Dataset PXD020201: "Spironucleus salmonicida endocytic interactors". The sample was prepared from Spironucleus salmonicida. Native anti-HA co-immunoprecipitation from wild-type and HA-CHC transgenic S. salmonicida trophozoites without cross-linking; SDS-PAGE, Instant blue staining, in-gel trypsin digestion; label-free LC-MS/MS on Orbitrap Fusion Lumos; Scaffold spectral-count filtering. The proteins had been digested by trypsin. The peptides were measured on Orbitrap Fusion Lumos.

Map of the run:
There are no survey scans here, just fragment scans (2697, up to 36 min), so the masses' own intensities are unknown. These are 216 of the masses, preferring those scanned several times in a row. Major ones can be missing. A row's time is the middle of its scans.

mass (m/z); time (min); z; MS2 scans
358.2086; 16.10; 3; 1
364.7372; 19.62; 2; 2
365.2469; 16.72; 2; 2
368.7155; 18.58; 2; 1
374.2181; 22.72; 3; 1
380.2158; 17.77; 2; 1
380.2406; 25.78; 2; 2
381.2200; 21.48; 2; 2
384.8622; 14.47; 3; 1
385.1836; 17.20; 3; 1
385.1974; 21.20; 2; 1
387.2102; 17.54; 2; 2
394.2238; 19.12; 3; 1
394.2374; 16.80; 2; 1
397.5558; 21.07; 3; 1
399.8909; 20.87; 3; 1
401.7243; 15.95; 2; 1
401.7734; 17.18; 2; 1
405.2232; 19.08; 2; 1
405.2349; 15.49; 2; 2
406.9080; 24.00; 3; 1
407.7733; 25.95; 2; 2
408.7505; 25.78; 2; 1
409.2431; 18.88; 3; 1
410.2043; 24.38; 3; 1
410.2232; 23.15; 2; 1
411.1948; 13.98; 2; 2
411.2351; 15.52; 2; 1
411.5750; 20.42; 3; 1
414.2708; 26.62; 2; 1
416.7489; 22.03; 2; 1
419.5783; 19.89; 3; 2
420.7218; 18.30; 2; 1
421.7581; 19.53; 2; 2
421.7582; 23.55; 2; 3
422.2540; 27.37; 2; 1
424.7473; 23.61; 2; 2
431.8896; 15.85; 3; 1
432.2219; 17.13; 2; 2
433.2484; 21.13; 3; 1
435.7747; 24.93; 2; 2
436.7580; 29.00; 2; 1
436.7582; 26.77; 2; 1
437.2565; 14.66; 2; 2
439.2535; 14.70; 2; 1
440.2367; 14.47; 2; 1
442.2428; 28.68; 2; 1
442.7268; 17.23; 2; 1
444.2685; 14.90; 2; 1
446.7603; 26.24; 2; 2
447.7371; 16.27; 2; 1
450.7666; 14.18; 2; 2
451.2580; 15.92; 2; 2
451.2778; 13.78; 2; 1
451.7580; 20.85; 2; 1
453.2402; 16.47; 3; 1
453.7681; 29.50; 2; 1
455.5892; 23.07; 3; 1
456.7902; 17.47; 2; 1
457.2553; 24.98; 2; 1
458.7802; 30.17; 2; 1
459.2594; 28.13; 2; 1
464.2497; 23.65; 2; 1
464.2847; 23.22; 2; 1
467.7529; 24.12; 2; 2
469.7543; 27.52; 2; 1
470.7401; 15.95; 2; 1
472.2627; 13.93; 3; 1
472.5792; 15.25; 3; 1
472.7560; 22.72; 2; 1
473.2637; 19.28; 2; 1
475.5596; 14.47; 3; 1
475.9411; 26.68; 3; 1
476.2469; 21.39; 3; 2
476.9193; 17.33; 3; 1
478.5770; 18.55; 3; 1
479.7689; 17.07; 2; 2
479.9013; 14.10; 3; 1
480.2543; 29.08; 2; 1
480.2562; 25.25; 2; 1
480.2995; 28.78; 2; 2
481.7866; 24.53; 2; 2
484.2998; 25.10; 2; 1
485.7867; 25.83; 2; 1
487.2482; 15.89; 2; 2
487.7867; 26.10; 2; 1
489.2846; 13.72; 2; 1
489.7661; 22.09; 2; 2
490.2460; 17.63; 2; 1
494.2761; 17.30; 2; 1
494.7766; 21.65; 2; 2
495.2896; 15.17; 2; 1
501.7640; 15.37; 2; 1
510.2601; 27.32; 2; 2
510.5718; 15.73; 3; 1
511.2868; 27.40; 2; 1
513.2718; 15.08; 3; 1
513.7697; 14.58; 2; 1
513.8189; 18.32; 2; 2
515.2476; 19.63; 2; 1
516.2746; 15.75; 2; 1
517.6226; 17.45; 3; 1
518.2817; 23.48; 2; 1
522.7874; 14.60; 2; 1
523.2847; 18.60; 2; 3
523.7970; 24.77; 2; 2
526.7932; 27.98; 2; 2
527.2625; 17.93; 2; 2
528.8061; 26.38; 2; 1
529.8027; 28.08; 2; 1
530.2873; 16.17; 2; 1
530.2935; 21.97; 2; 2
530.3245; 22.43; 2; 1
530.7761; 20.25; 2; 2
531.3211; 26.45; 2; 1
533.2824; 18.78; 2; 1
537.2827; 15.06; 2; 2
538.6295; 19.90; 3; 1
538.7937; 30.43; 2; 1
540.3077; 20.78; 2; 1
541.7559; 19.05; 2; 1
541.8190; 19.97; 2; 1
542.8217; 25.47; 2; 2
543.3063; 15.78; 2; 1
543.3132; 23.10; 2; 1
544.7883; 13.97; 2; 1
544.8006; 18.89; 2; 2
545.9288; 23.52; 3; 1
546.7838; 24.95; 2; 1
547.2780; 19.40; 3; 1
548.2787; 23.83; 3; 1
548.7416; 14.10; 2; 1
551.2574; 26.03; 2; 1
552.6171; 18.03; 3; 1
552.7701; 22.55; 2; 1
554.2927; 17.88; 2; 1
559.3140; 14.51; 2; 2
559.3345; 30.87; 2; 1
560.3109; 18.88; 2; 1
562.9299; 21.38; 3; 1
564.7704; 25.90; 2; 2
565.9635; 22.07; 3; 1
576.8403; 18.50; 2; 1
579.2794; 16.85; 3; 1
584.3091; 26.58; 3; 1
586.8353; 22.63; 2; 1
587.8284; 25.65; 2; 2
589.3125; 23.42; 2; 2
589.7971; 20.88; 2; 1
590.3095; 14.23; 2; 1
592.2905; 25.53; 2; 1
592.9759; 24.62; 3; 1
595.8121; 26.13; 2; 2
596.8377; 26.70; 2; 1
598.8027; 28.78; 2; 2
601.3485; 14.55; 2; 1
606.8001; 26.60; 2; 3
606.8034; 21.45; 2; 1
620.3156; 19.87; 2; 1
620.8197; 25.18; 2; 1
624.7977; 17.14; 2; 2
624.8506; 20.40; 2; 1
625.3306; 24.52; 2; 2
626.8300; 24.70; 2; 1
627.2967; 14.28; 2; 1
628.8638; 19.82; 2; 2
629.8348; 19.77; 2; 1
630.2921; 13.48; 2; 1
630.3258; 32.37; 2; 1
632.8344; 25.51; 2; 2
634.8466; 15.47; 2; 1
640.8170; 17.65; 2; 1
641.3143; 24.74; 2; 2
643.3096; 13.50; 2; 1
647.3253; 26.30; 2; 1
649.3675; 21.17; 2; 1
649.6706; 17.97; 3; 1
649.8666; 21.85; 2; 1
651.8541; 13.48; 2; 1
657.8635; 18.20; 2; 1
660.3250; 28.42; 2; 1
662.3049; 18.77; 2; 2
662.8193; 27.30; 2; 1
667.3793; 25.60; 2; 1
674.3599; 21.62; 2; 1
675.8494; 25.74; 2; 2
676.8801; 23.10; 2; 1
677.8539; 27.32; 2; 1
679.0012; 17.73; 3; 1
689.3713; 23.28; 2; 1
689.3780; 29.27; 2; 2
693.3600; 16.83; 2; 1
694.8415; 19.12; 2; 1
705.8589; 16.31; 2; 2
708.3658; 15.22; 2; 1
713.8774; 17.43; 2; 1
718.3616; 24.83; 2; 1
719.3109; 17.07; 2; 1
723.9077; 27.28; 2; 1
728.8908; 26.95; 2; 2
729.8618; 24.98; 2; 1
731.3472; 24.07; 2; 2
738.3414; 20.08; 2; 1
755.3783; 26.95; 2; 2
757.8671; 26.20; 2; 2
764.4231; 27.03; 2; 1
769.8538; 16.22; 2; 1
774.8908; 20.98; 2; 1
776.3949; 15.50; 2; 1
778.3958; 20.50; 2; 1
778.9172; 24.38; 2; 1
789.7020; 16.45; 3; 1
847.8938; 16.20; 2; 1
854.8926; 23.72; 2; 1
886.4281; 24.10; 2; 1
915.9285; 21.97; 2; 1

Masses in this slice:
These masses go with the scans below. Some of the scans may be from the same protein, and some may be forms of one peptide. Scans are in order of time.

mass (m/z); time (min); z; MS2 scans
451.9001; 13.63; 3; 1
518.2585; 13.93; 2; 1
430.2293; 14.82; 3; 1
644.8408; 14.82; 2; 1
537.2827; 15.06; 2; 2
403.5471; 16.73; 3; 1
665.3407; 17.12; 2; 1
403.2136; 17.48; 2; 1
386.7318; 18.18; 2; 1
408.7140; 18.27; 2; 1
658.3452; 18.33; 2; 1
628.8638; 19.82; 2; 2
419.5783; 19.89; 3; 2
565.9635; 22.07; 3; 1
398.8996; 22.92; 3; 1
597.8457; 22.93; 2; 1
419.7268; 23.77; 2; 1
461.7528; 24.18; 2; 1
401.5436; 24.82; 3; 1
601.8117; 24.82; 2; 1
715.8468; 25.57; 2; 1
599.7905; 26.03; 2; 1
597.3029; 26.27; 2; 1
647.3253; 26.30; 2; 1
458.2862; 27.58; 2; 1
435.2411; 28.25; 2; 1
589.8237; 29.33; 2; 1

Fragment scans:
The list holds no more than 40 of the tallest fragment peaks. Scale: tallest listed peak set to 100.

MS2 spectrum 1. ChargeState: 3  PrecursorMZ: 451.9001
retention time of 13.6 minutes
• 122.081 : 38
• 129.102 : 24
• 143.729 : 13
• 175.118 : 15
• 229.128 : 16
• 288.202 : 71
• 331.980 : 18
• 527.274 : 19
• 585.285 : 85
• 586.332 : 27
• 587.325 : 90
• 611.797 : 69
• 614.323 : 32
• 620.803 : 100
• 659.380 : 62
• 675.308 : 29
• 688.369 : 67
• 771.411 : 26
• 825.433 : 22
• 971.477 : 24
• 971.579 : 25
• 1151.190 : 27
Ions assigned:
- 175.12: y1 +R
- 587.33: y7
- 688.37: y8 +T
- 825.43: y9 +H
- 585.29: y12++ +DQT
- 620.80: y13++ +A
- 229.13: y2-NH3
- 611.80: y13-H2O++
Candidate: IADQTHTAAGAAAR (confidence 90%)
Protein: Flagellar outer dynein arm-docking complex protein (SS50377_19062, V6LAU6)

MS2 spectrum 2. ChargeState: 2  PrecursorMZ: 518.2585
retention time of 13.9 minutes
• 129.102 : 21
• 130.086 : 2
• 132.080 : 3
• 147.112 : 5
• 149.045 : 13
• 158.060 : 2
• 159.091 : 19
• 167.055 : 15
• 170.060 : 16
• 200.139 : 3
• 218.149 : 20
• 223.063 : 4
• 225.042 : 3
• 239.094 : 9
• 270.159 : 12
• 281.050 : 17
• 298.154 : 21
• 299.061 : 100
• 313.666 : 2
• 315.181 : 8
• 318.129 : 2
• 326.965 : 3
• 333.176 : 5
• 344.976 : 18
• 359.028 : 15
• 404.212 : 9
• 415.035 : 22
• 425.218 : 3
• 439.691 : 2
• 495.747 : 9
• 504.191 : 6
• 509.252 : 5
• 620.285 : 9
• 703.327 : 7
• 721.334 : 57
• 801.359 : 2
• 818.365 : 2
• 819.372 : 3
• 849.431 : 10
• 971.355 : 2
Ions assigned:
- 147.11: y1 +K
- 218.15: y2 +A
- 333.18: y3 +D
- 404.21: y4 +A
- 620.29: y6 +TD
- 721.33: y7 +T
- 849.43: y8 +K
- 425.22: y8++
- 315.18: b2 +WK
- 818.37: b7
- 129.10: y1-H2O
- 130.09: y1-NH3
- 200.14: y2-H2O
- 298.15: b2-NH3
- 509.25: p-H2O++
- 318.13: int(TTD)
- 159.09: imm(W)
Candidate: WKTTDADAK (confidence 99%)
Protein: Alanine--tRNA ligase (SS50377_12389, V6LRW9)

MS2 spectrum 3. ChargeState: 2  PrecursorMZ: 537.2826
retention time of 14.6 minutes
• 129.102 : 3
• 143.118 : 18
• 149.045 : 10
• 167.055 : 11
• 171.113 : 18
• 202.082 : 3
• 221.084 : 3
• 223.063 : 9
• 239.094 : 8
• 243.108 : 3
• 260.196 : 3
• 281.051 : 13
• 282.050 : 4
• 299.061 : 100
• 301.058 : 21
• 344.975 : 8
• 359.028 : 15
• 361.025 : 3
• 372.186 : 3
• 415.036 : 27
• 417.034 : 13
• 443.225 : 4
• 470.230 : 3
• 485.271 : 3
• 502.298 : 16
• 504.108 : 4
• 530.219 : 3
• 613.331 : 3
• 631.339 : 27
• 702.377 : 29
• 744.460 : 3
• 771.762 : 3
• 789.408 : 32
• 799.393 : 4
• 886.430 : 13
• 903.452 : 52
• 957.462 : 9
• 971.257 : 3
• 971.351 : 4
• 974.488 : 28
Ions assigned:
- 260.20: y2 +LK
- 502.30: y4 +NQ
- 631.34: y5 +E
- 702.38: y6 +A
- 789.41: y7 +S
- 903.45: y8 +N
- 974.49: y9 +A
- 171.11: b2 +VA
- 372.19: b4 +NS
- 443.23: b5 +A
- 129.10: y1-H2O
- 485.27: y4-NH3
- 613.33: y5-H2O
- 886.43: y8-NH3
- 957.46: y9-NH3
- 143.12: a2
- 202.08: int(NS)
- 243.11: int(NQ)
Candidate: VANSAENQLK (confidence 99%)
Protein: Clu domain-containing protein (SS50377_12349, V6M318)

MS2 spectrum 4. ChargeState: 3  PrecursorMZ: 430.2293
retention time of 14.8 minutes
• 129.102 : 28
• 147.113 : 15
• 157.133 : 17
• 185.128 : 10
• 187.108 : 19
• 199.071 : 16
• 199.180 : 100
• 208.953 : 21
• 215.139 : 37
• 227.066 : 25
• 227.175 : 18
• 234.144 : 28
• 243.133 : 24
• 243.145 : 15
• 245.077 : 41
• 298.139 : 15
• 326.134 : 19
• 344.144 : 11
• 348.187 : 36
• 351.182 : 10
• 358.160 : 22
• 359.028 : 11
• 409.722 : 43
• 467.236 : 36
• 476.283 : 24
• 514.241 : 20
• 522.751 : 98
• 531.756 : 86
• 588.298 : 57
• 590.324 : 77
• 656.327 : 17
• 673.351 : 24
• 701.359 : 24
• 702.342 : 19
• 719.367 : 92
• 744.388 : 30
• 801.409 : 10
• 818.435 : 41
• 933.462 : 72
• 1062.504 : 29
Ions assigned:
- 147.11: y1 +K
- 234.14: y2 +S
- 348.19: y3 +N
- 476.28: y4 +K
- 590.32: y5 +N
- 719.37: y6 +E
- 818.44: y7 +V
- 409.72: y7++
- 933.46: y8 +D
- 467.24: y8++
- 1062.50: y9 +E
- 531.76: y9++
- 588.30: y10++ +I
- 227.18: b2 +II
- 129.10: y1-H2O
- 701.36: y6-H2O
- 702.34: y6-NH3
- 351.18: y6-H2O++
- 801.41: y7-NH3
- 522.75: y9-H2O++
- 199.18: a2
- 215.14: int(IE-CO)
- 227.07: int(ED-H2O)
- 243.13: int(IE)
- 243.15: int(NK)
- 245.08: int(ED)
- 326.13: int(EDV-H2O)
- 344.14: int(EDV)
- 358.16: int(IED)
Candidate: IIEDVENKNSK (confidence 99%)
Protein: Alanine--tRNA ligase (SS50377_12389, V6LRW9)

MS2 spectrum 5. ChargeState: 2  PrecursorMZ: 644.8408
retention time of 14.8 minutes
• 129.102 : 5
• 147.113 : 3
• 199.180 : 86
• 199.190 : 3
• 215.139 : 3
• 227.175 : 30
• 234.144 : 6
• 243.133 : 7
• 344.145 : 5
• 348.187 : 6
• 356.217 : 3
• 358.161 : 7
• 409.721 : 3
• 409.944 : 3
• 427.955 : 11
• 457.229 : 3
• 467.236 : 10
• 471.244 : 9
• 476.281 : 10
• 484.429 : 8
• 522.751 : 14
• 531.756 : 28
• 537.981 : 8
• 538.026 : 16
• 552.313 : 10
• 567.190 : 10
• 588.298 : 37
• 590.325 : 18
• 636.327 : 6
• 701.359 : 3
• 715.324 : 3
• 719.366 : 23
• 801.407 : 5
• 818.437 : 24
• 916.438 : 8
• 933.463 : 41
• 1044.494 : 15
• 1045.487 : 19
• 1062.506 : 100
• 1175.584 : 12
Same neutral mass as scan 4, at another charge and at about the same time. The peaks in common include scan 4's y6, y7, y7++, y8, y8++, y9, y9++ and y10++.
Ions assigned:
- 147.11: y1 +K
- 234.14: y2 +S
- 348.19: y3 +N
- 476.28: y4 +K
- 590.33: y5 +N
- 719.37: y6 +E
- 818.44: y7 +V
- 409.72: y7++
- 933.46: y8 +D
- 467.24: y8++
- 1062.51: y9 +E
- 531.76: y9++
- 1175.58: y10 +I
- 588.30: y10++
- 227.18: b2 +II
- 356.22: b3 +E
- 471.24: b4 +D
- 129.10: y1-H2O
- 701.36: y6-H2O
- 801.41: y7-NH3
- 916.44: y8-NH3
- 1044.49: y9-H2O
- 1045.49: y9-NH3
- 522.75: y9-H2O++
- 199.18: a2
- 636.33: p-NH3++
- 215.14: int(IE-CO)
- 243.13: int(IE)
- 344.15: int(EDV)
- 358.16: int(IED)
- 457.23: int(IEDV)
Candidate: IIEDVENKNSK (confidence 99%)
Protein: Alanine--tRNA ligase (SS50377_12389, V6LRW9)

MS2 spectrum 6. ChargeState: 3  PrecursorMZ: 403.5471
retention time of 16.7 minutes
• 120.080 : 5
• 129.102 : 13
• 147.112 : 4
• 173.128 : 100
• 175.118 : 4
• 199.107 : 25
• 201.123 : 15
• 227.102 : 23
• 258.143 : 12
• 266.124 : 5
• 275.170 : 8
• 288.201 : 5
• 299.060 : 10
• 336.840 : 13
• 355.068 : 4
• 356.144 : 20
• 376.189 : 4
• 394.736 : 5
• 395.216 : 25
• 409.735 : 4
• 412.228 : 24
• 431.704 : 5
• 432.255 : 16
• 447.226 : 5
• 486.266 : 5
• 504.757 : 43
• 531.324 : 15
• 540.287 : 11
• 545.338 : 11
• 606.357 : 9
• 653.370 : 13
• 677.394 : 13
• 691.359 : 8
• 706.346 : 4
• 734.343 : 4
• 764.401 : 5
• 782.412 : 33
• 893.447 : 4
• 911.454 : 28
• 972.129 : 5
Ions assigned:
- 147.11: y1 +K
- 275.17: y2 +Q
- 412.23: y3 +H
- 540.29: y4 +Q
- 653.37: y5 +I
- 782.41: y6 +E
- 911.45: y7 +E
- 504.76: y8++ +P
- 336.84: y8+++
- 201.12: b2 +SI
- 129.10: y1-H2O
- 258.14: y2-NH3
- 764.40: y6-H2O
- 893.45: y7-H2O
- 447.23: y7-H2O++
- 173.13: a2
- 199.11: int(PE-CO)
- 227.10: int(PE)
- 266.12: int(QH)
- 356.14: int(PEE)
- 734.34: int(PEEIQH)
Candidate: SIPEEIQHQK (confidence 99%)
Protein: Uncharacterized protein (SS50377_13519, V6LZZ5)

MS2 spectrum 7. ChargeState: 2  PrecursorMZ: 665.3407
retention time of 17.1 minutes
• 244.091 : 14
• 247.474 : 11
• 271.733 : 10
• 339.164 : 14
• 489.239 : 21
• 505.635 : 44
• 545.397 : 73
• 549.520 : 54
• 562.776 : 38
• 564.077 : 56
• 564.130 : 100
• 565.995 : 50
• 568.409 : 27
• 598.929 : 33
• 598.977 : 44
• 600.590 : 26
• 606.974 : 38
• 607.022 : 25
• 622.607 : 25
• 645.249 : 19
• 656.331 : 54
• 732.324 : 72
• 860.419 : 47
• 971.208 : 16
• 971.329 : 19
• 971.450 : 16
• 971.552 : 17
Ions assigned:
- 489.24: y4
- 732.32: y6 +NE
- 860.42: y7 +K
- 244.09: b2 +EN
- 339.16: b3-H2O
- 656.33: p-H2O++
Candidate: ENLLKNEAENR (confidence 90%)
Protein: Alanine--tRNA ligase (SS50377_12389, V6LRW9)

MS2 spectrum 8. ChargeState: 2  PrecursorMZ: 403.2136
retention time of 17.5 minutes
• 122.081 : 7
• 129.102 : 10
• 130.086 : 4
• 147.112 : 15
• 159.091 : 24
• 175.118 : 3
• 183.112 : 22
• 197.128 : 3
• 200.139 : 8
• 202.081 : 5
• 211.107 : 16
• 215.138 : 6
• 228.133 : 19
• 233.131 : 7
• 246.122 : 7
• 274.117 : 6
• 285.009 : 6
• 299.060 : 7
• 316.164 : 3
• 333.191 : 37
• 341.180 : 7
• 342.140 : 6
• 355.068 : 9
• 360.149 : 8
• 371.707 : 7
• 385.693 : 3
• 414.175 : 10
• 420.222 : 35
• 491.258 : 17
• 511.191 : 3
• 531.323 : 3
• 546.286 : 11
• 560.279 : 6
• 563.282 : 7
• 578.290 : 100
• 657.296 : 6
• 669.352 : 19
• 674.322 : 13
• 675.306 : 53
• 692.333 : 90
Ions assigned:
- 147.11: y1 +K
- 333.19: y2 +W
- 420.22: y3 +S
- 491.26: y4 +A
- 578.29: y5 +S
- 692.33: y6 +N
- 228.13: b2 +LN
- 129.10: y1-H2O
- 130.09: y1-NH3
- 316.16: y2-NH3
- 560.28: y5-H2O
- 674.32: y6-H2O
- 675.31: y6-NH3
- 211.11: b2-NH3
- 200.14: a2
- 202.08: int(NS)
- 246.12: int(SW-CO)
- 274.12: int(SW)
- 360.15: int(NSAS)
- 159.09: imm(W)
Candidate: LNSASWK (confidence 99%)
Protein: Alanine--tRNA ligase (SS50377_12389, V6LRW9)

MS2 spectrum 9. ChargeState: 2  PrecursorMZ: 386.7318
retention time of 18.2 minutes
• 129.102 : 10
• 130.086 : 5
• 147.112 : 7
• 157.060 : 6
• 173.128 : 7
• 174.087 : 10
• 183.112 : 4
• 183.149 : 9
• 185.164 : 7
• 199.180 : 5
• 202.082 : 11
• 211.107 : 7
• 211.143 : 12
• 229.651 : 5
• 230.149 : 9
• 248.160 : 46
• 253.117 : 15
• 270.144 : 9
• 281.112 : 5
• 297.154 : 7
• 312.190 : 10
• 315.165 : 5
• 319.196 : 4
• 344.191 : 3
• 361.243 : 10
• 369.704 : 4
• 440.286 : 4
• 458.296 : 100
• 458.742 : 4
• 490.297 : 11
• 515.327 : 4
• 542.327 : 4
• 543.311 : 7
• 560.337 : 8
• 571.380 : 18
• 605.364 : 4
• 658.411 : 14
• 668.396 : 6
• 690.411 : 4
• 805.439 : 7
Ions assigned:
- 147.11: y1 +K
- 248.16: y2 +T
- 361.24: y3 +I
- 458.30: y4 +P
- 229.65: y4++
- 571.38: y5 +L
- 658.41: y6 +S
- 202.08: b2 +NS
- 315.17: b3 +L
- 129.10: y1-H2O
- 130.09: y1-NH3
- 230.15: y2-H2O
- 440.29: y4-H2O
- 297.15: b3-H2O
- 174.09: a2
- 183.15: int(LP-CO)
- 211.14: int(LP)
- 312.19: int(PIT)
Candidate: NSLPITK (confidence 99%)
Protein: Alanine--tRNA ligase (SS50377_12389, V6LRW9)

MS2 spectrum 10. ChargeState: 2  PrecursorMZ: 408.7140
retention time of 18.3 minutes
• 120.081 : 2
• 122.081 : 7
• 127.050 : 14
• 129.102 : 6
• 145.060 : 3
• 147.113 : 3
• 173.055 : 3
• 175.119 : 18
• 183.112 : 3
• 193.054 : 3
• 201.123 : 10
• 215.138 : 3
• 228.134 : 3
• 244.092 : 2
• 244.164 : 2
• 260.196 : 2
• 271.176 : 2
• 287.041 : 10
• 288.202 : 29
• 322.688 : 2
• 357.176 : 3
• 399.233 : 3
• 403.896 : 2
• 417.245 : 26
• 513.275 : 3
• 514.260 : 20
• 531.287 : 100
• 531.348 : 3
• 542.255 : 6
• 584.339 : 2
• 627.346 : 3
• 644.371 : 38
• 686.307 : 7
Ions assigned:
- 175.12: y1 +R
- 288.20: y2 +L
- 417.25: y3 +E
- 531.29: y4 +N
- 644.37: y5 +L
- 322.69: y5++
- 173.06: b2 +GD
- 271.18: y2-NH3
- 399.23: y3-H2O
- 513.28: y4-H2O
- 514.26: y4-NH3
- 627.35: y5-NH3
- 145.06: a2
- 228.13: int(LN)
- 244.09: int(NE)
- 357.18: int(LNE)
Candidate: GDLNELR (confidence 99%)
Protein: Uncharacterized protein (SS50377_13519, V6LZZ5)

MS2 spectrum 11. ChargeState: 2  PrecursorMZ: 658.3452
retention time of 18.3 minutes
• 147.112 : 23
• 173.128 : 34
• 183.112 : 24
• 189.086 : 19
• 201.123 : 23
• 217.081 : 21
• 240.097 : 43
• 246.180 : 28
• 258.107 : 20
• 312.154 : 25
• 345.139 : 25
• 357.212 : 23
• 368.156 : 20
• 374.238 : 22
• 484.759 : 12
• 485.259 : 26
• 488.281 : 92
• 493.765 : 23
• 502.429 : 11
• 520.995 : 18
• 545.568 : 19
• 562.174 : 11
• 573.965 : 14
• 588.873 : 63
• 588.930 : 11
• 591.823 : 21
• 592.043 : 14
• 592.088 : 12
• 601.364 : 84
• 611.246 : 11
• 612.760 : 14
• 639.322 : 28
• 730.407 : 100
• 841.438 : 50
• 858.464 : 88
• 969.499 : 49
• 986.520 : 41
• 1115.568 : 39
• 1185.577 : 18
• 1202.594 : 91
Ions assigned:
- 147.11: y1 +K
- 246.18: y2 +V
- 374.24: y3 +Q
- 488.28: y4 +N
- 601.36: y5 +L
- 730.41: y6 +E
- 858.46: y7 +Q
- 986.52: y8 +Q
- 493.77: y8++
- 1115.57: y9 +E
- 1202.59: y10 +S
- 201.12: b2 +IS
- 357.21: y3-NH3
- 841.44: y7-NH3
- 969.50: y8-NH3
- 484.76: y8-H2O++
- 1185.58: y10-NH3
- 183.11: b2-H2O
- 312.15: b3-H2O
- 173.13: a2
- 189.09: int(SE-CO)
- 217.08: int(SE)
- 240.10: int(EQ-H2O)
- 258.11: int(EQ)
- 345.14: int(SEQ)
Candidate: ISEQQELNQVK (confidence 99%)
Protein: Alanine--tRNA ligase (SS50377_12389, V6LRW9)

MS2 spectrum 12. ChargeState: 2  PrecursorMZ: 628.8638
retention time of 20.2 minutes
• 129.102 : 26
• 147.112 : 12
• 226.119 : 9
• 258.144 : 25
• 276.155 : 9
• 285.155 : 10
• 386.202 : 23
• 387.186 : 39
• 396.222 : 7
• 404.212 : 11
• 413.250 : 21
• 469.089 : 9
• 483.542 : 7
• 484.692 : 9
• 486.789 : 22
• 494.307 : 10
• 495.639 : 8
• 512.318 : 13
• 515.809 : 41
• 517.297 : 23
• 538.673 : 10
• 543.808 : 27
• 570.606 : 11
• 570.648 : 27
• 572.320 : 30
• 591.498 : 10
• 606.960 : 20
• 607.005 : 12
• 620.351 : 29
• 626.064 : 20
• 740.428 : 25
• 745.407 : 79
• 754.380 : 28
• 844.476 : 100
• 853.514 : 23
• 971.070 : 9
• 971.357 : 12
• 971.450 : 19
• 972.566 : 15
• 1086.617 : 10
Ions assigned:
- 147.11: y1 +K
- 276.16: y2 +E
- 404.21: y3 +Q
- 517.30: y4 +I
- 745.41: y6 +DL
- 844.48: y7 +V
- 972.57: y8 +K
- 486.79: y8++
- 1086.62: y9 +N
- 543.81: y9++
- 572.32: y10++ +G
- 285.16: b3 +LGN
- 413.25: b4 +K
- 512.32: b5 +V
- 740.43: b7 +DL
- 853.51: b8 +I
- 129.10: y1-H2O
- 258.14: y2-H2O
- 386.20: y3-H2O
- 387.19: y3-NH3
- 396.22: b4-NH3
- 494.31: b5-H2O
- 620.35: p-NH3++
Candidate: LGNKVDLIQEK (confidence 99%)
Protein: Alanine--tRNA ligase (SS50377_12389, V6LRW9)

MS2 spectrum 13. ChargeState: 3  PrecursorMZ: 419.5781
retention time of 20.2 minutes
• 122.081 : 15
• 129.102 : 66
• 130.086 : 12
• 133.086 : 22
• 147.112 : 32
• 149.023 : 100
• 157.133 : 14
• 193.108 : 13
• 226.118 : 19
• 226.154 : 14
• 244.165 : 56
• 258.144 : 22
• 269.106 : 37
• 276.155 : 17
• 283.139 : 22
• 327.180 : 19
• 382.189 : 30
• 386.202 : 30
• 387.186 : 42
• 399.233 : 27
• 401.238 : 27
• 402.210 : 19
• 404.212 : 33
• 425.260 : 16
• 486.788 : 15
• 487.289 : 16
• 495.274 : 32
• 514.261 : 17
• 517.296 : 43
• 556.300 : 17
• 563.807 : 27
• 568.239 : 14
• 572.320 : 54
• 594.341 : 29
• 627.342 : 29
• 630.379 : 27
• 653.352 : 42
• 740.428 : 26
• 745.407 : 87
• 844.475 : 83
The same neutral mass as scan 12, in a different charge state and at about the same time. The peaks in common include scan 12's y1, y2, y3, y4, y6, y7, y8++ and y10++.
Ions assigned:
- 147.11: y1 +K
- 276.16: y2 +E
- 404.21: y3 +Q
- 517.30: y4 +I
- 630.38: y5 +L
- 745.41: y6 +D
- 844.48: y7 +V
- 486.79: y8++ +K
- 572.32: y10++ +GN
- 627.34: b6
- 740.43: b7 +L
- 129.10: y1-H2O
- 130.09: y1-NH3
- 258.14: y2-H2O
- 386.20: y3-H2O
- 387.19: y3-NH3
- 563.81: y10-NH3++
- 399.23: int(GNKV)
- 487.29: y8++ iso1
Candidate: LGNKVDLIQEK (confidence 99%)
Protein: Alanine--tRNA ligase (SS50377_12389, V6LRW9)

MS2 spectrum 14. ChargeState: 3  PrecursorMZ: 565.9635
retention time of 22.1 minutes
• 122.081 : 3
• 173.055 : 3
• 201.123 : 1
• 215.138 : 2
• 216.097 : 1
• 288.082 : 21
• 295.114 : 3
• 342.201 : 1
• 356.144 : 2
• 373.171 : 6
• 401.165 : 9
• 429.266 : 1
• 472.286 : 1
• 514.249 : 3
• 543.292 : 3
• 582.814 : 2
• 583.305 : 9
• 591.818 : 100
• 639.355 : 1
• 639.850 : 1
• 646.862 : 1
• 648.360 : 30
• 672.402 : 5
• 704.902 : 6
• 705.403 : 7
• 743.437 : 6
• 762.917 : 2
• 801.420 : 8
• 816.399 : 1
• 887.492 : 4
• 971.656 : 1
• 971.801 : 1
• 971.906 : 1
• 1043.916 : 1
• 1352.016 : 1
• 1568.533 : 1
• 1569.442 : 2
Ions assigned:
- 801.42: y9
- 543.29: y12++ +GAR
- 591.82: y13++ +P
- 648.36: y14++ +L
- 704.90: y15++ +I
- 173.06: b2 +DG
- 288.08: b3 +D
- 401.17: b4 +I
- 514.25: b5 +L
- 582.81: y13-H2O++
- 583.31: y13-NH3++
- 639.36: y14-H2O++
- 639.85: y14-NH3++
- 373.17: a4
- 215.14: int(IT)
- 342.20: int(DIL)
- 705.40: y15++ iso1
Candidate: DGDILPGARPSGGGITGR (confidence 90%)
Protein: Uncharacterized protein (SS50377_13519, V6LZZ5)

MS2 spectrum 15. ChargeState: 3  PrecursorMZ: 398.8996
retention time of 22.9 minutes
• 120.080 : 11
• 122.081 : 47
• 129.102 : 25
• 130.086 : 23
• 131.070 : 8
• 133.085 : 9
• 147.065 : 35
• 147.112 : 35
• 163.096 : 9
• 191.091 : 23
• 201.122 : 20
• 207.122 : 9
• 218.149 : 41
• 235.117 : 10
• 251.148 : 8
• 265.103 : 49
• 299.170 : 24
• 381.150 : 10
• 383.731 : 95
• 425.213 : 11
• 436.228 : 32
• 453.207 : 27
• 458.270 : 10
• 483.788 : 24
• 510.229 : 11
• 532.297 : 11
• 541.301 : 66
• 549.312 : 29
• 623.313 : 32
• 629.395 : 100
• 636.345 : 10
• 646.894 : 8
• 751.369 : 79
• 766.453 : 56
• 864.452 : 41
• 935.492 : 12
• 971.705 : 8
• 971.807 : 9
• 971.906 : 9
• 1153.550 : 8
Ions assigned:
- 147.11: y1 +K
- 218.15: y2 +A
- 629.40: y6
- 766.45: y7 +H
- 383.73: y7++
- 483.79: y9++ +SL
- 541.30: y10++ +D
- 623.31: b6
- 864.45: b8 +IQ
- 129.10: y1-H2O
- 130.09: y1-NH3
- 532.30: y10-H2O++
- 201.12: a2
- 251.15: int(LH)
- 299.17: int(GIQ)
- 436.23: int(HGIQ)
- 453.21: int(DSLH)
Candidate: LDSLHGIQIAK (confidence 98%)
Protein: Alanine--tRNA ligase (SS50377_12389, V6LRW9)

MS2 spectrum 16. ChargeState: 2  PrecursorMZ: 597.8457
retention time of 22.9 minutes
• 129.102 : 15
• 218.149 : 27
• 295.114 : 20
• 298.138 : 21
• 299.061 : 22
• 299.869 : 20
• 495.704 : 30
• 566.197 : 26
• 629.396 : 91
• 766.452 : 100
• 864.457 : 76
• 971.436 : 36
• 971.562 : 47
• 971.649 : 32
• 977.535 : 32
Same neutral mass as scan 15, at another charge and at about the same time. Shared peaks include scan 15's b8, y2, y6 and y7.
Ions assigned:
- 218.15: y2 +AK
- 629.40: y6
- 766.45: y7 +H
- 864.46: b8
- 977.54: b9 +I
- 129.10: y1-H2O
- 298.14: b3-H2O
Candidate: LDSLHGIQIAK (confidence 90%)
Protein: Alanine--tRNA ligase (SS50377_12389, V6LRW9)

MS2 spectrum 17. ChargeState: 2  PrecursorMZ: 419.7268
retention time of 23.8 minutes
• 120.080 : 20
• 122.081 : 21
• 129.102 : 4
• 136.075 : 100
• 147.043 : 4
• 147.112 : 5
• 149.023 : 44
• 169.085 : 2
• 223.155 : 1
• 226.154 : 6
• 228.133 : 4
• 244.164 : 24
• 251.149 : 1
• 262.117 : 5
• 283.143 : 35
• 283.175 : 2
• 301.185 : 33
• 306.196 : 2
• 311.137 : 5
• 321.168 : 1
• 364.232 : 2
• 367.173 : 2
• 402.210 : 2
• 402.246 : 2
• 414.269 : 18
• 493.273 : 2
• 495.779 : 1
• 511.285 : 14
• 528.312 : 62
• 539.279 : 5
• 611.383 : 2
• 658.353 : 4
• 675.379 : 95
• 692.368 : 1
Ions assigned:
- 147.11: y1 +K
- 244.16: y2 +P
- 301.19: y3 +G
- 414.27: y4 +L
- 528.31: y5 +N
- 675.38: y6 +F
- 311.14: b2 +YF
- 129.10: y1-H2O
- 226.15: y2-H2O
- 283.18: y3-H2O
- 511.29: y5-NH3
- 658.35: y6-NH3
- 283.14: a2
- 228.13: int(NL)
- 262.12: int(FN)
- 120.08: imm(F)
- 136.08: imm(Y)
Candidate: YFNLGPK (confidence 99%)
Protein: Clu domain-containing protein (SS50377_12349, V6M318)

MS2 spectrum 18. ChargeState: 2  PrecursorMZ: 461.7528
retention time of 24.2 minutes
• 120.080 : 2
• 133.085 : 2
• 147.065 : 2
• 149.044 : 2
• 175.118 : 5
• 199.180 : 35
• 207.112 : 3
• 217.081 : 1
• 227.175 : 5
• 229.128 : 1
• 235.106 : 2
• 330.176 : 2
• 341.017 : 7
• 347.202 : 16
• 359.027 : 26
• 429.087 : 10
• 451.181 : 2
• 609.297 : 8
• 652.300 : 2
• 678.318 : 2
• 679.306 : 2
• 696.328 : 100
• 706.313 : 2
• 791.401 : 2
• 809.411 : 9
Ions assigned:
- 175.12: y1 +R
- 347.20: y3 +TA
- 609.30: y5 +FD
- 696.33: y6 +S
- 809.41: y7 +I
- 227.18: b2 +LI
- 229.13: y2-NH3
- 330.18: y3-NH3
- 678.32: y6-H2O
- 679.31: y6-NH3
- 791.40: y7-H2O
- 199.18: a2
- 207.11: int(SF-CO)
- 217.08: int(DT)
- 235.11: int(SF)
- 451.18: int(SFDT)
- 120.08: imm(F)
Candidate: LISFDTAR (confidence 99%)
Protein: Alanine--tRNA ligase (SS50377_12389, V6LRW9)

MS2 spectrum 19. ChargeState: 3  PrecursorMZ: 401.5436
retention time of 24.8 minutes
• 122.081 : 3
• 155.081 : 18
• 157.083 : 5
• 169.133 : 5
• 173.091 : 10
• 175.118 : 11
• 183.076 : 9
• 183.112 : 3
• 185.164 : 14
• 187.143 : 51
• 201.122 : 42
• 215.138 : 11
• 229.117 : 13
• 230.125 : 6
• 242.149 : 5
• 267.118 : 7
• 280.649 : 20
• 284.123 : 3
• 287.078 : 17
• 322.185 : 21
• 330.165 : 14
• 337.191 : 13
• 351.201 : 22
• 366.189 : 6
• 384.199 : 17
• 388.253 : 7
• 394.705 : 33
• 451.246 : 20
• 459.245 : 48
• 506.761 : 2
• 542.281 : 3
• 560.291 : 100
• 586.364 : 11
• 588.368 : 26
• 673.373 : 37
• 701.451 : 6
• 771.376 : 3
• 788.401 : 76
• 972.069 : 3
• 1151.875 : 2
Ions assigned:
- 175.12: y1 +R
- 322.19: y2 +F
- 459.25: y3 +H
- 230.13: y3++
- 560.29: y4 +T
- 280.65: y4++
- 673.37: y5 +I
- 337.19: y5++
- 788.40: y6 +D
- 394.71: y6++
- 451.25: y7++ +L
- 542.28: y4-H2O
- 771.38: y6-NH3
- 183.08: b2-H2O
- 284.12: b3-H2O
- 173.09: a2
- 187.14: int(TL-CO)
- 201.12: int(LD-CO)
- 215.14: int(TL)
- 229.12: int(LD)
- 330.17: int(TLD)
Candidate: EATLDITHFR (confidence 99%)
Protein: Alanine--tRNA ligase (SS50377_12389, V6LRW9)

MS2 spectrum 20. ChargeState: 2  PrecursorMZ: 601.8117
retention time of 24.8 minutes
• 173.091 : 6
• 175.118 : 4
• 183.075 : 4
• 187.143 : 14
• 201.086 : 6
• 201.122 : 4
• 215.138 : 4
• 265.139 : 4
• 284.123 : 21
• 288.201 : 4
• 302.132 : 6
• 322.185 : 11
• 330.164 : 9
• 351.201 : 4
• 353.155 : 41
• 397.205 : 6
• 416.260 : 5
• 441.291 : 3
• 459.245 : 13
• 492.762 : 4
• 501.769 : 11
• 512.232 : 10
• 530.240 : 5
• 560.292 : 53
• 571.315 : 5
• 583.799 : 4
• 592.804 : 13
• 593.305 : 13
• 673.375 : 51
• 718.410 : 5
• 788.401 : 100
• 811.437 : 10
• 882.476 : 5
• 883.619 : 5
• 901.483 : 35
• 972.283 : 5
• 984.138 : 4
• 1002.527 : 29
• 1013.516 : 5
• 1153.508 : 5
The same neutral mass as scan 19, in a different charge state and at about the same time. Shared peaks include scan 19's y1, y2, y3, y4, y5 and y6.
Ions assigned:
- 175.12: y1 +R
- 322.19: y2 +F
- 459.25: y3 +H
- 560.29: y4 +T
- 673.38: y5 +I
- 788.40: y6 +D
- 901.48: y7 +L
- 1002.53: y8 +T
- 501.77: y8++
- 201.09: b2 +EA
- 302.13: b3 +T
- 530.24: b5 +LD
- 492.76: y8-H2O++
- 183.08: b2-H2O
- 284.12: b3-H2O
- 397.21: b4-H2O
- 512.23: b5-H2O
- 173.09: a2
- 592.80: p-H2O++
- 187.14: int(TL-CO)
- 215.14: int(TL)
- 330.16: int(TLD)
- 593.31: p-H2O++ iso1
Candidate: EATLDITHFR (confidence 99%)
Protein: Alanine--tRNA ligase (SS50377_12389, V6LRW9)

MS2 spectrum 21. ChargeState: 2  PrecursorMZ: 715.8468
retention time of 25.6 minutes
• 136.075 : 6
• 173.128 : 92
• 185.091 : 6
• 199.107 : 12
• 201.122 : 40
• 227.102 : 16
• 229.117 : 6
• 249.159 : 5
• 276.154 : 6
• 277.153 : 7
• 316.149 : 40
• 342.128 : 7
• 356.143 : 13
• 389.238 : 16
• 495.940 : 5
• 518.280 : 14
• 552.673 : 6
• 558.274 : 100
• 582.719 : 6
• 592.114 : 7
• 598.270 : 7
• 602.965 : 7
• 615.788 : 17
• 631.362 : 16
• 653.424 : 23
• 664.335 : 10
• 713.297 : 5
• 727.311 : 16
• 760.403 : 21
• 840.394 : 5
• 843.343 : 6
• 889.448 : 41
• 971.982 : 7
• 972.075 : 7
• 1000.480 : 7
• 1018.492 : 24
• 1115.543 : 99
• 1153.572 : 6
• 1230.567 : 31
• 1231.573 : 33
Ions assigned:
- 276.15: y2 +EK
- 389.24: y3 +I
- 518.28: y4 +E
- 631.36: y5 +L
- 760.40: y6 +E
- 889.45: y7 +E
- 1018.49: y8 +E
- 1115.54: y9 +P
- 558.27: y9++
- 1230.57: y10 +D
- 615.79: y10++
- 201.12: b2 +SL
- 316.15: b3 +D
- 1000.48: y8-H2O
- 173.13: a2
- 199.11: int(PE-CO)
- 227.10: int(PE)
- 229.12: int(LD)
- 342.13: int(DPE)
- 356.14: int(PEE)
- 598.27: int(PEEEL)
- 727.31: int(PEEELE)
- 1231.57: y10 iso1
Candidate: SLDPEEELEIEK (confidence 99%)
Protein: Alanine--tRNA ligase (SS50377_12389, V6LRW9)

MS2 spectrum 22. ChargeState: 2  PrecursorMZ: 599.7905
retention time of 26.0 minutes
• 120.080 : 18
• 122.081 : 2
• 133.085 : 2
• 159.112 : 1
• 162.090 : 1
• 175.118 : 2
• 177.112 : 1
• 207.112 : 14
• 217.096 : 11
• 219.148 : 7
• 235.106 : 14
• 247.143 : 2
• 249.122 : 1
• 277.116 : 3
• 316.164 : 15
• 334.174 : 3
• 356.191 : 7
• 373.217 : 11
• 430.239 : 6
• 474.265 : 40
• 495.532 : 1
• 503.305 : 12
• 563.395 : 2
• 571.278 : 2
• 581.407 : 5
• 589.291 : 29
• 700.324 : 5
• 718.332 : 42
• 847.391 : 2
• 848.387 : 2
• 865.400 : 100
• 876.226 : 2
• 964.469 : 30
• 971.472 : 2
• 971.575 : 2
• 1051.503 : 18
Ions assigned:
- 175.12: y1 +R
- 373.22: y3 +PT
- 474.27: y4 +T
- 589.29: y5 +D
- 718.33: y6 +E
- 865.40: y7 +F
- 964.47: y8 +V
- 1051.50: y9 +S
- 235.11: b2 +FS
- 334.17: b3 +V
- 356.19: y3-NH3
- 571.28: y5-H2O
- 700.32: y6-H2O
- 847.39: y7-H2O
- 217.10: b2-H2O
- 316.16: b3-H2O
- 207.11: a2
- 219.15: int(VF-CO)
- 247.14: int(VF)
- 249.12: int(FE-CO)
- 277.12: int(FE)
- 120.08: imm(F)
Candidate: FSVFEDTPTR (confidence 99%)
Protein: Alanine--tRNA ligase (SS50377_12389, V6LRW9)

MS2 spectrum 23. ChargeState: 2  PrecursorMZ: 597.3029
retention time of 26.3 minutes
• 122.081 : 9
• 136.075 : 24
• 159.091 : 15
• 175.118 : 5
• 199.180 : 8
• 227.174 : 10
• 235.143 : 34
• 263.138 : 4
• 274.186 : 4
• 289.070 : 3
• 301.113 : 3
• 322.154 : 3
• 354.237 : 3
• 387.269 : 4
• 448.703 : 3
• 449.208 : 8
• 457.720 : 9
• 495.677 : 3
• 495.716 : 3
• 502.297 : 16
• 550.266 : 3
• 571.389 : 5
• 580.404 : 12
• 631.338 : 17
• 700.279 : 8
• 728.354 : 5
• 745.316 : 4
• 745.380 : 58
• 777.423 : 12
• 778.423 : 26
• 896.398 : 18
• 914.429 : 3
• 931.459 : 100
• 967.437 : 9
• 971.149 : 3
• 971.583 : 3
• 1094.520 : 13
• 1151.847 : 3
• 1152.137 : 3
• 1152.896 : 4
Ions assigned:
- 175.12: y1 +R
- 274.19: y2 +V
- 387.27: y3 +I
- 502.30: y4 +D
- 631.34: y5 +E
- 745.38: y6 +N
- 931.46: y7 +W
- 1094.52: y8 +Y
- 263.14: b2 +VY
- 728.35: y6-NH3
- 914.43: y7-NH3
- 457.72: y7-NH3++
- 235.14: a2
- 136.08: imm(Y)
- 159.09: imm(W)
Candidate: VYWNEDIVR (confidence 99%)
Protein: Alanine--tRNA ligase (SS50377_12389, V6LRW9)

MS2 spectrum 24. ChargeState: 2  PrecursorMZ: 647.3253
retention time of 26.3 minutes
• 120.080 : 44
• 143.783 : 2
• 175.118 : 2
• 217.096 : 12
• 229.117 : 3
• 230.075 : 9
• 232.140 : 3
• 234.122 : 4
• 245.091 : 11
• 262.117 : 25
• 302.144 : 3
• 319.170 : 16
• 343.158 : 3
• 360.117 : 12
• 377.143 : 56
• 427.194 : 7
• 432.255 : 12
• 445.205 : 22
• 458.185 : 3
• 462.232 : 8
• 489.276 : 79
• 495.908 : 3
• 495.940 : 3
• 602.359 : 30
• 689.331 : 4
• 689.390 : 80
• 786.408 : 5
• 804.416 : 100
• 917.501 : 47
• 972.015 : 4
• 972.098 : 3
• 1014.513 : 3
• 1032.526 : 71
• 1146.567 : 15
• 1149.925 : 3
Ions assigned:
- 175.12: y1 +R
- 232.14: y2 +G
- 319.17: y3 +S
- 432.26: y4 +L
- 489.28: y5 +G
- 602.36: y6 +I
- 689.39: y7 +S
- 804.42: y8 +D
- 917.50: y9 +L
- 1032.53: y10 +D
- 1146.57: y11 +N
- 262.12: b2 +FN
- 377.14: b3 +D
- 302.14: y3-NH3
- 786.41: y8-H2O
- 1014.51: y10-H2O
- 245.09: b2-NH3
- 360.12: b3-NH3
- 234.12: a2
- 229.12: int(DL)
- 230.08: int(ND)
- 343.16: int(NDL)
- 458.19: int(NDLD)
- 120.08: imm(F)
Candidate: FNDLDSIGLSGR (confidence 99%)
Protein: Alanine--tRNA ligase (SS50377_12389, V6LRW9)

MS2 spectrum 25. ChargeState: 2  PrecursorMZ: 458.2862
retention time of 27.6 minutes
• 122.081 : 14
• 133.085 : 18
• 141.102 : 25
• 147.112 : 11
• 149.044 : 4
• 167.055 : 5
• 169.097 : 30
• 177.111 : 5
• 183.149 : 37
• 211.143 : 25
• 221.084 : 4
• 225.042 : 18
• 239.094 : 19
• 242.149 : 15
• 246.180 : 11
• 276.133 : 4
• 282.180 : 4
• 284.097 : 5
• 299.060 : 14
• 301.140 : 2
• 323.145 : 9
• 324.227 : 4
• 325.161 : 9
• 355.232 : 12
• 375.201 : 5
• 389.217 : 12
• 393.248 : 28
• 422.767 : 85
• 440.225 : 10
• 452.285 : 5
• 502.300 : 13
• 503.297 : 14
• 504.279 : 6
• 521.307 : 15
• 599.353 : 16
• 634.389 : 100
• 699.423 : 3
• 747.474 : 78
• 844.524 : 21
Ions assigned:
- 147.11: y1 +K
- 246.18: y2 +V
- 393.25: y3 +F
- 521.31: y4 +Q
- 634.39: y5 +I
- 747.47: y6 +I
- 844.52: y7 +P
- 422.77: y7++
- 169.10: b2 +AP
- 282.18: b3 +I
- 503.30: y4-H2O
- 504.28: y4-NH3
- 141.10: a2
- 183.15: int(PI-CO)
- 211.14: int(PI)
- 242.15: int(IQ)
- 276.13: int(QF)
- 324.23: int(PII)
- 355.23: int(IIQ)
- 375.20: int(QFV)
- 389.22: int(IQF)
- 452.29: int(PIIQ)
- 502.30: int(IIQF)
- 599.35: int(PIIQF)
Candidate: APIIQFVK (confidence 99%)
Protein: Clu domain-containing protein (SS50377_12349, V6M318)

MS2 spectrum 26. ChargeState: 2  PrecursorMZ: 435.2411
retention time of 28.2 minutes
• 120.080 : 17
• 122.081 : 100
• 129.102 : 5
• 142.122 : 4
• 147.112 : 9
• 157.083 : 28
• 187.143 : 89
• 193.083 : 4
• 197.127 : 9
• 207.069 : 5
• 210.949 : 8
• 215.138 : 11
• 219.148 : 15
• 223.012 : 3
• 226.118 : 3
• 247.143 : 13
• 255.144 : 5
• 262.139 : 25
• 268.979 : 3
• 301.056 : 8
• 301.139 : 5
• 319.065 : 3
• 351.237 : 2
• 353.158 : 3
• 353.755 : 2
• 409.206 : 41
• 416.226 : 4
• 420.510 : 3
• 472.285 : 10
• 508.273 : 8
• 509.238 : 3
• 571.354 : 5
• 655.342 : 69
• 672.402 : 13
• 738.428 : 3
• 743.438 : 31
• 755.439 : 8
Ions assigned:
- 147.11: y1 +K
- 262.14: y2 +D
- 409.21: y3 +F
- 508.27: y4 +V
- 655.34: y5 +F
- 215.14: b2 +TI
- 129.10: y1-H2O
- 197.13: b2-H2O
- 187.14: a2
- 219.15: int(FV-CO)
- 247.14: int(FV)
- 509.24: int(FVFD)
- 120.08: imm(F)
Candidate: TIFVFDK (confidence 99%)
Protein: Alanine--tRNA ligase (SS50377_12389, V6LRW9)

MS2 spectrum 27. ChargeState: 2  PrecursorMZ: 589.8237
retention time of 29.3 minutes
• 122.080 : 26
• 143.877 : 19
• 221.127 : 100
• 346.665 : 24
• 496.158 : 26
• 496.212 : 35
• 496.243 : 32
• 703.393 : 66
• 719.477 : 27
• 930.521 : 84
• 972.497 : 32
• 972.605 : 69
Ions assigned:
- 703.39: y6
- 930.52: y8 +NL
- 221.13: a2
Candidate: TFNLLDSQLK (confidence 60%); or anything else (confidence 40%)
Protein: Clu domain-containing protein (SS50377_12349, V6M318), if the peptide is right

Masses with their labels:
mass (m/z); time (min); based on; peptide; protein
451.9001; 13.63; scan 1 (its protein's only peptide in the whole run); IADQTHTAAGAAAR; Flagellar outer dynein arm-docking complex protein (V6LAU6) (rests on one peptide)
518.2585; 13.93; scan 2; WKTTDADAK; Alanine--tRNA ligase (V6LRW9)
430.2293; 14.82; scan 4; IIEDVENKNSK; Alanine--tRNA ligase (V6LRW9)
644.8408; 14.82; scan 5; IIEDVENKNSK; Alanine--tRNA ligase (V6LRW9)
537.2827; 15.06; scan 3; VANSAENQLK; Clu domain-containing protein (V6M318)
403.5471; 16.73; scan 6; SIPEEIQHQK; Uncharacterized protein (V6LZZ5)
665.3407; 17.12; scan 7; ENLLKNEAENR; Alanine--tRNA ligase (V6LRW9)
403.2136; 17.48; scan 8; LNSASWK; Alanine--tRNA ligase (V6LRW9)
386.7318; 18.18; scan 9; NSLPITK; Alanine--tRNA ligase (V6LRW9)
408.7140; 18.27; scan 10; GDLNELR; Uncharacterized protein (V6LZZ5)
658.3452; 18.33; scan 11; ISEQQELNQVK; Alanine--tRNA ligase (V6LRW9)
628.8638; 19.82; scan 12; LGNKVDLIQEK; Alanine--tRNA ligase (V6LRW9)
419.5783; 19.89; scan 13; LGNKVDLIQEK; Alanine--tRNA ligase (V6LRW9)
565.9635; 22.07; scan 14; DGDILPGARPSGGGITGR; Uncharacterized protein (V6LZZ5)
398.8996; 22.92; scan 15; LDSLHGIQIAK; Alanine--tRNA ligase (V6LRW9)
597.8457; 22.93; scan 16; LDSLHGIQIAK; Alanine--tRNA ligase (V6LRW9)
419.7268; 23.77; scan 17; YFNLGPK; Clu domain-containing protein (V6M318)
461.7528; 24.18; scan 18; LISFDTAR; Alanine--tRNA ligase (V6LRW9)
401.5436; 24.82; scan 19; EATLDITHFR; Alanine--tRNA ligase (V6LRW9)
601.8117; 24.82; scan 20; EATLDITHFR; Alanine--tRNA ligase (V6LRW9)
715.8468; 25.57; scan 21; SLDPEEELEIEK; Alanine--tRNA ligase (V6LRW9)
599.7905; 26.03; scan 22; FSVFEDTPTR; Alanine--tRNA ligase (V6LRW9)
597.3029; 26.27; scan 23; VYWNEDIVR; Alanine--tRNA ligase (V6LRW9)
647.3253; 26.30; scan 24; FNDLDSIGLSGR; Alanine--tRNA ligase (V6LRW9)
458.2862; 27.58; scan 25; APIIQFVK; Clu domain-containing protein (V6M318)
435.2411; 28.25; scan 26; TIFVFDK; Alanine--tRNA ligase (V6LRW9)
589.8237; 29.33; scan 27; TFNLLDSQLK (uncertain); Clu domain-containing protein (V6M318), if the peptide is right

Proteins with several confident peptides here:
- Scans 2, 4, 5, 7, 8, 9, 11, 12, 13, 15, 16, 18, 19, 20, 21, 22, 23, 24 and 26: 15 peptides of Alanine--tRNA ligase (SS50377_12389, V6LRW9). These scans cover residues 144-155, 175-183, 283-297, 432-440, 488-498, 537-554, 651-672, 680-697, 802-812 and 818-838 of its 932 residues.
- Scans 3, 17 and 25: 3 peptides of Clu domain-containing protein (SS50377_12349, V6M318). These scans cover residues 375-382, 489-495 and 1178-1187 of its 1519 residues. Scan 27 may belong here too.
- Scans 6, 10 and 14: 3 peptides of Uncharacterized protein (SS50377_13519, V6LZZ5). These scans cover residues 266-275, 626-632 and 833-850 of its 985 residues.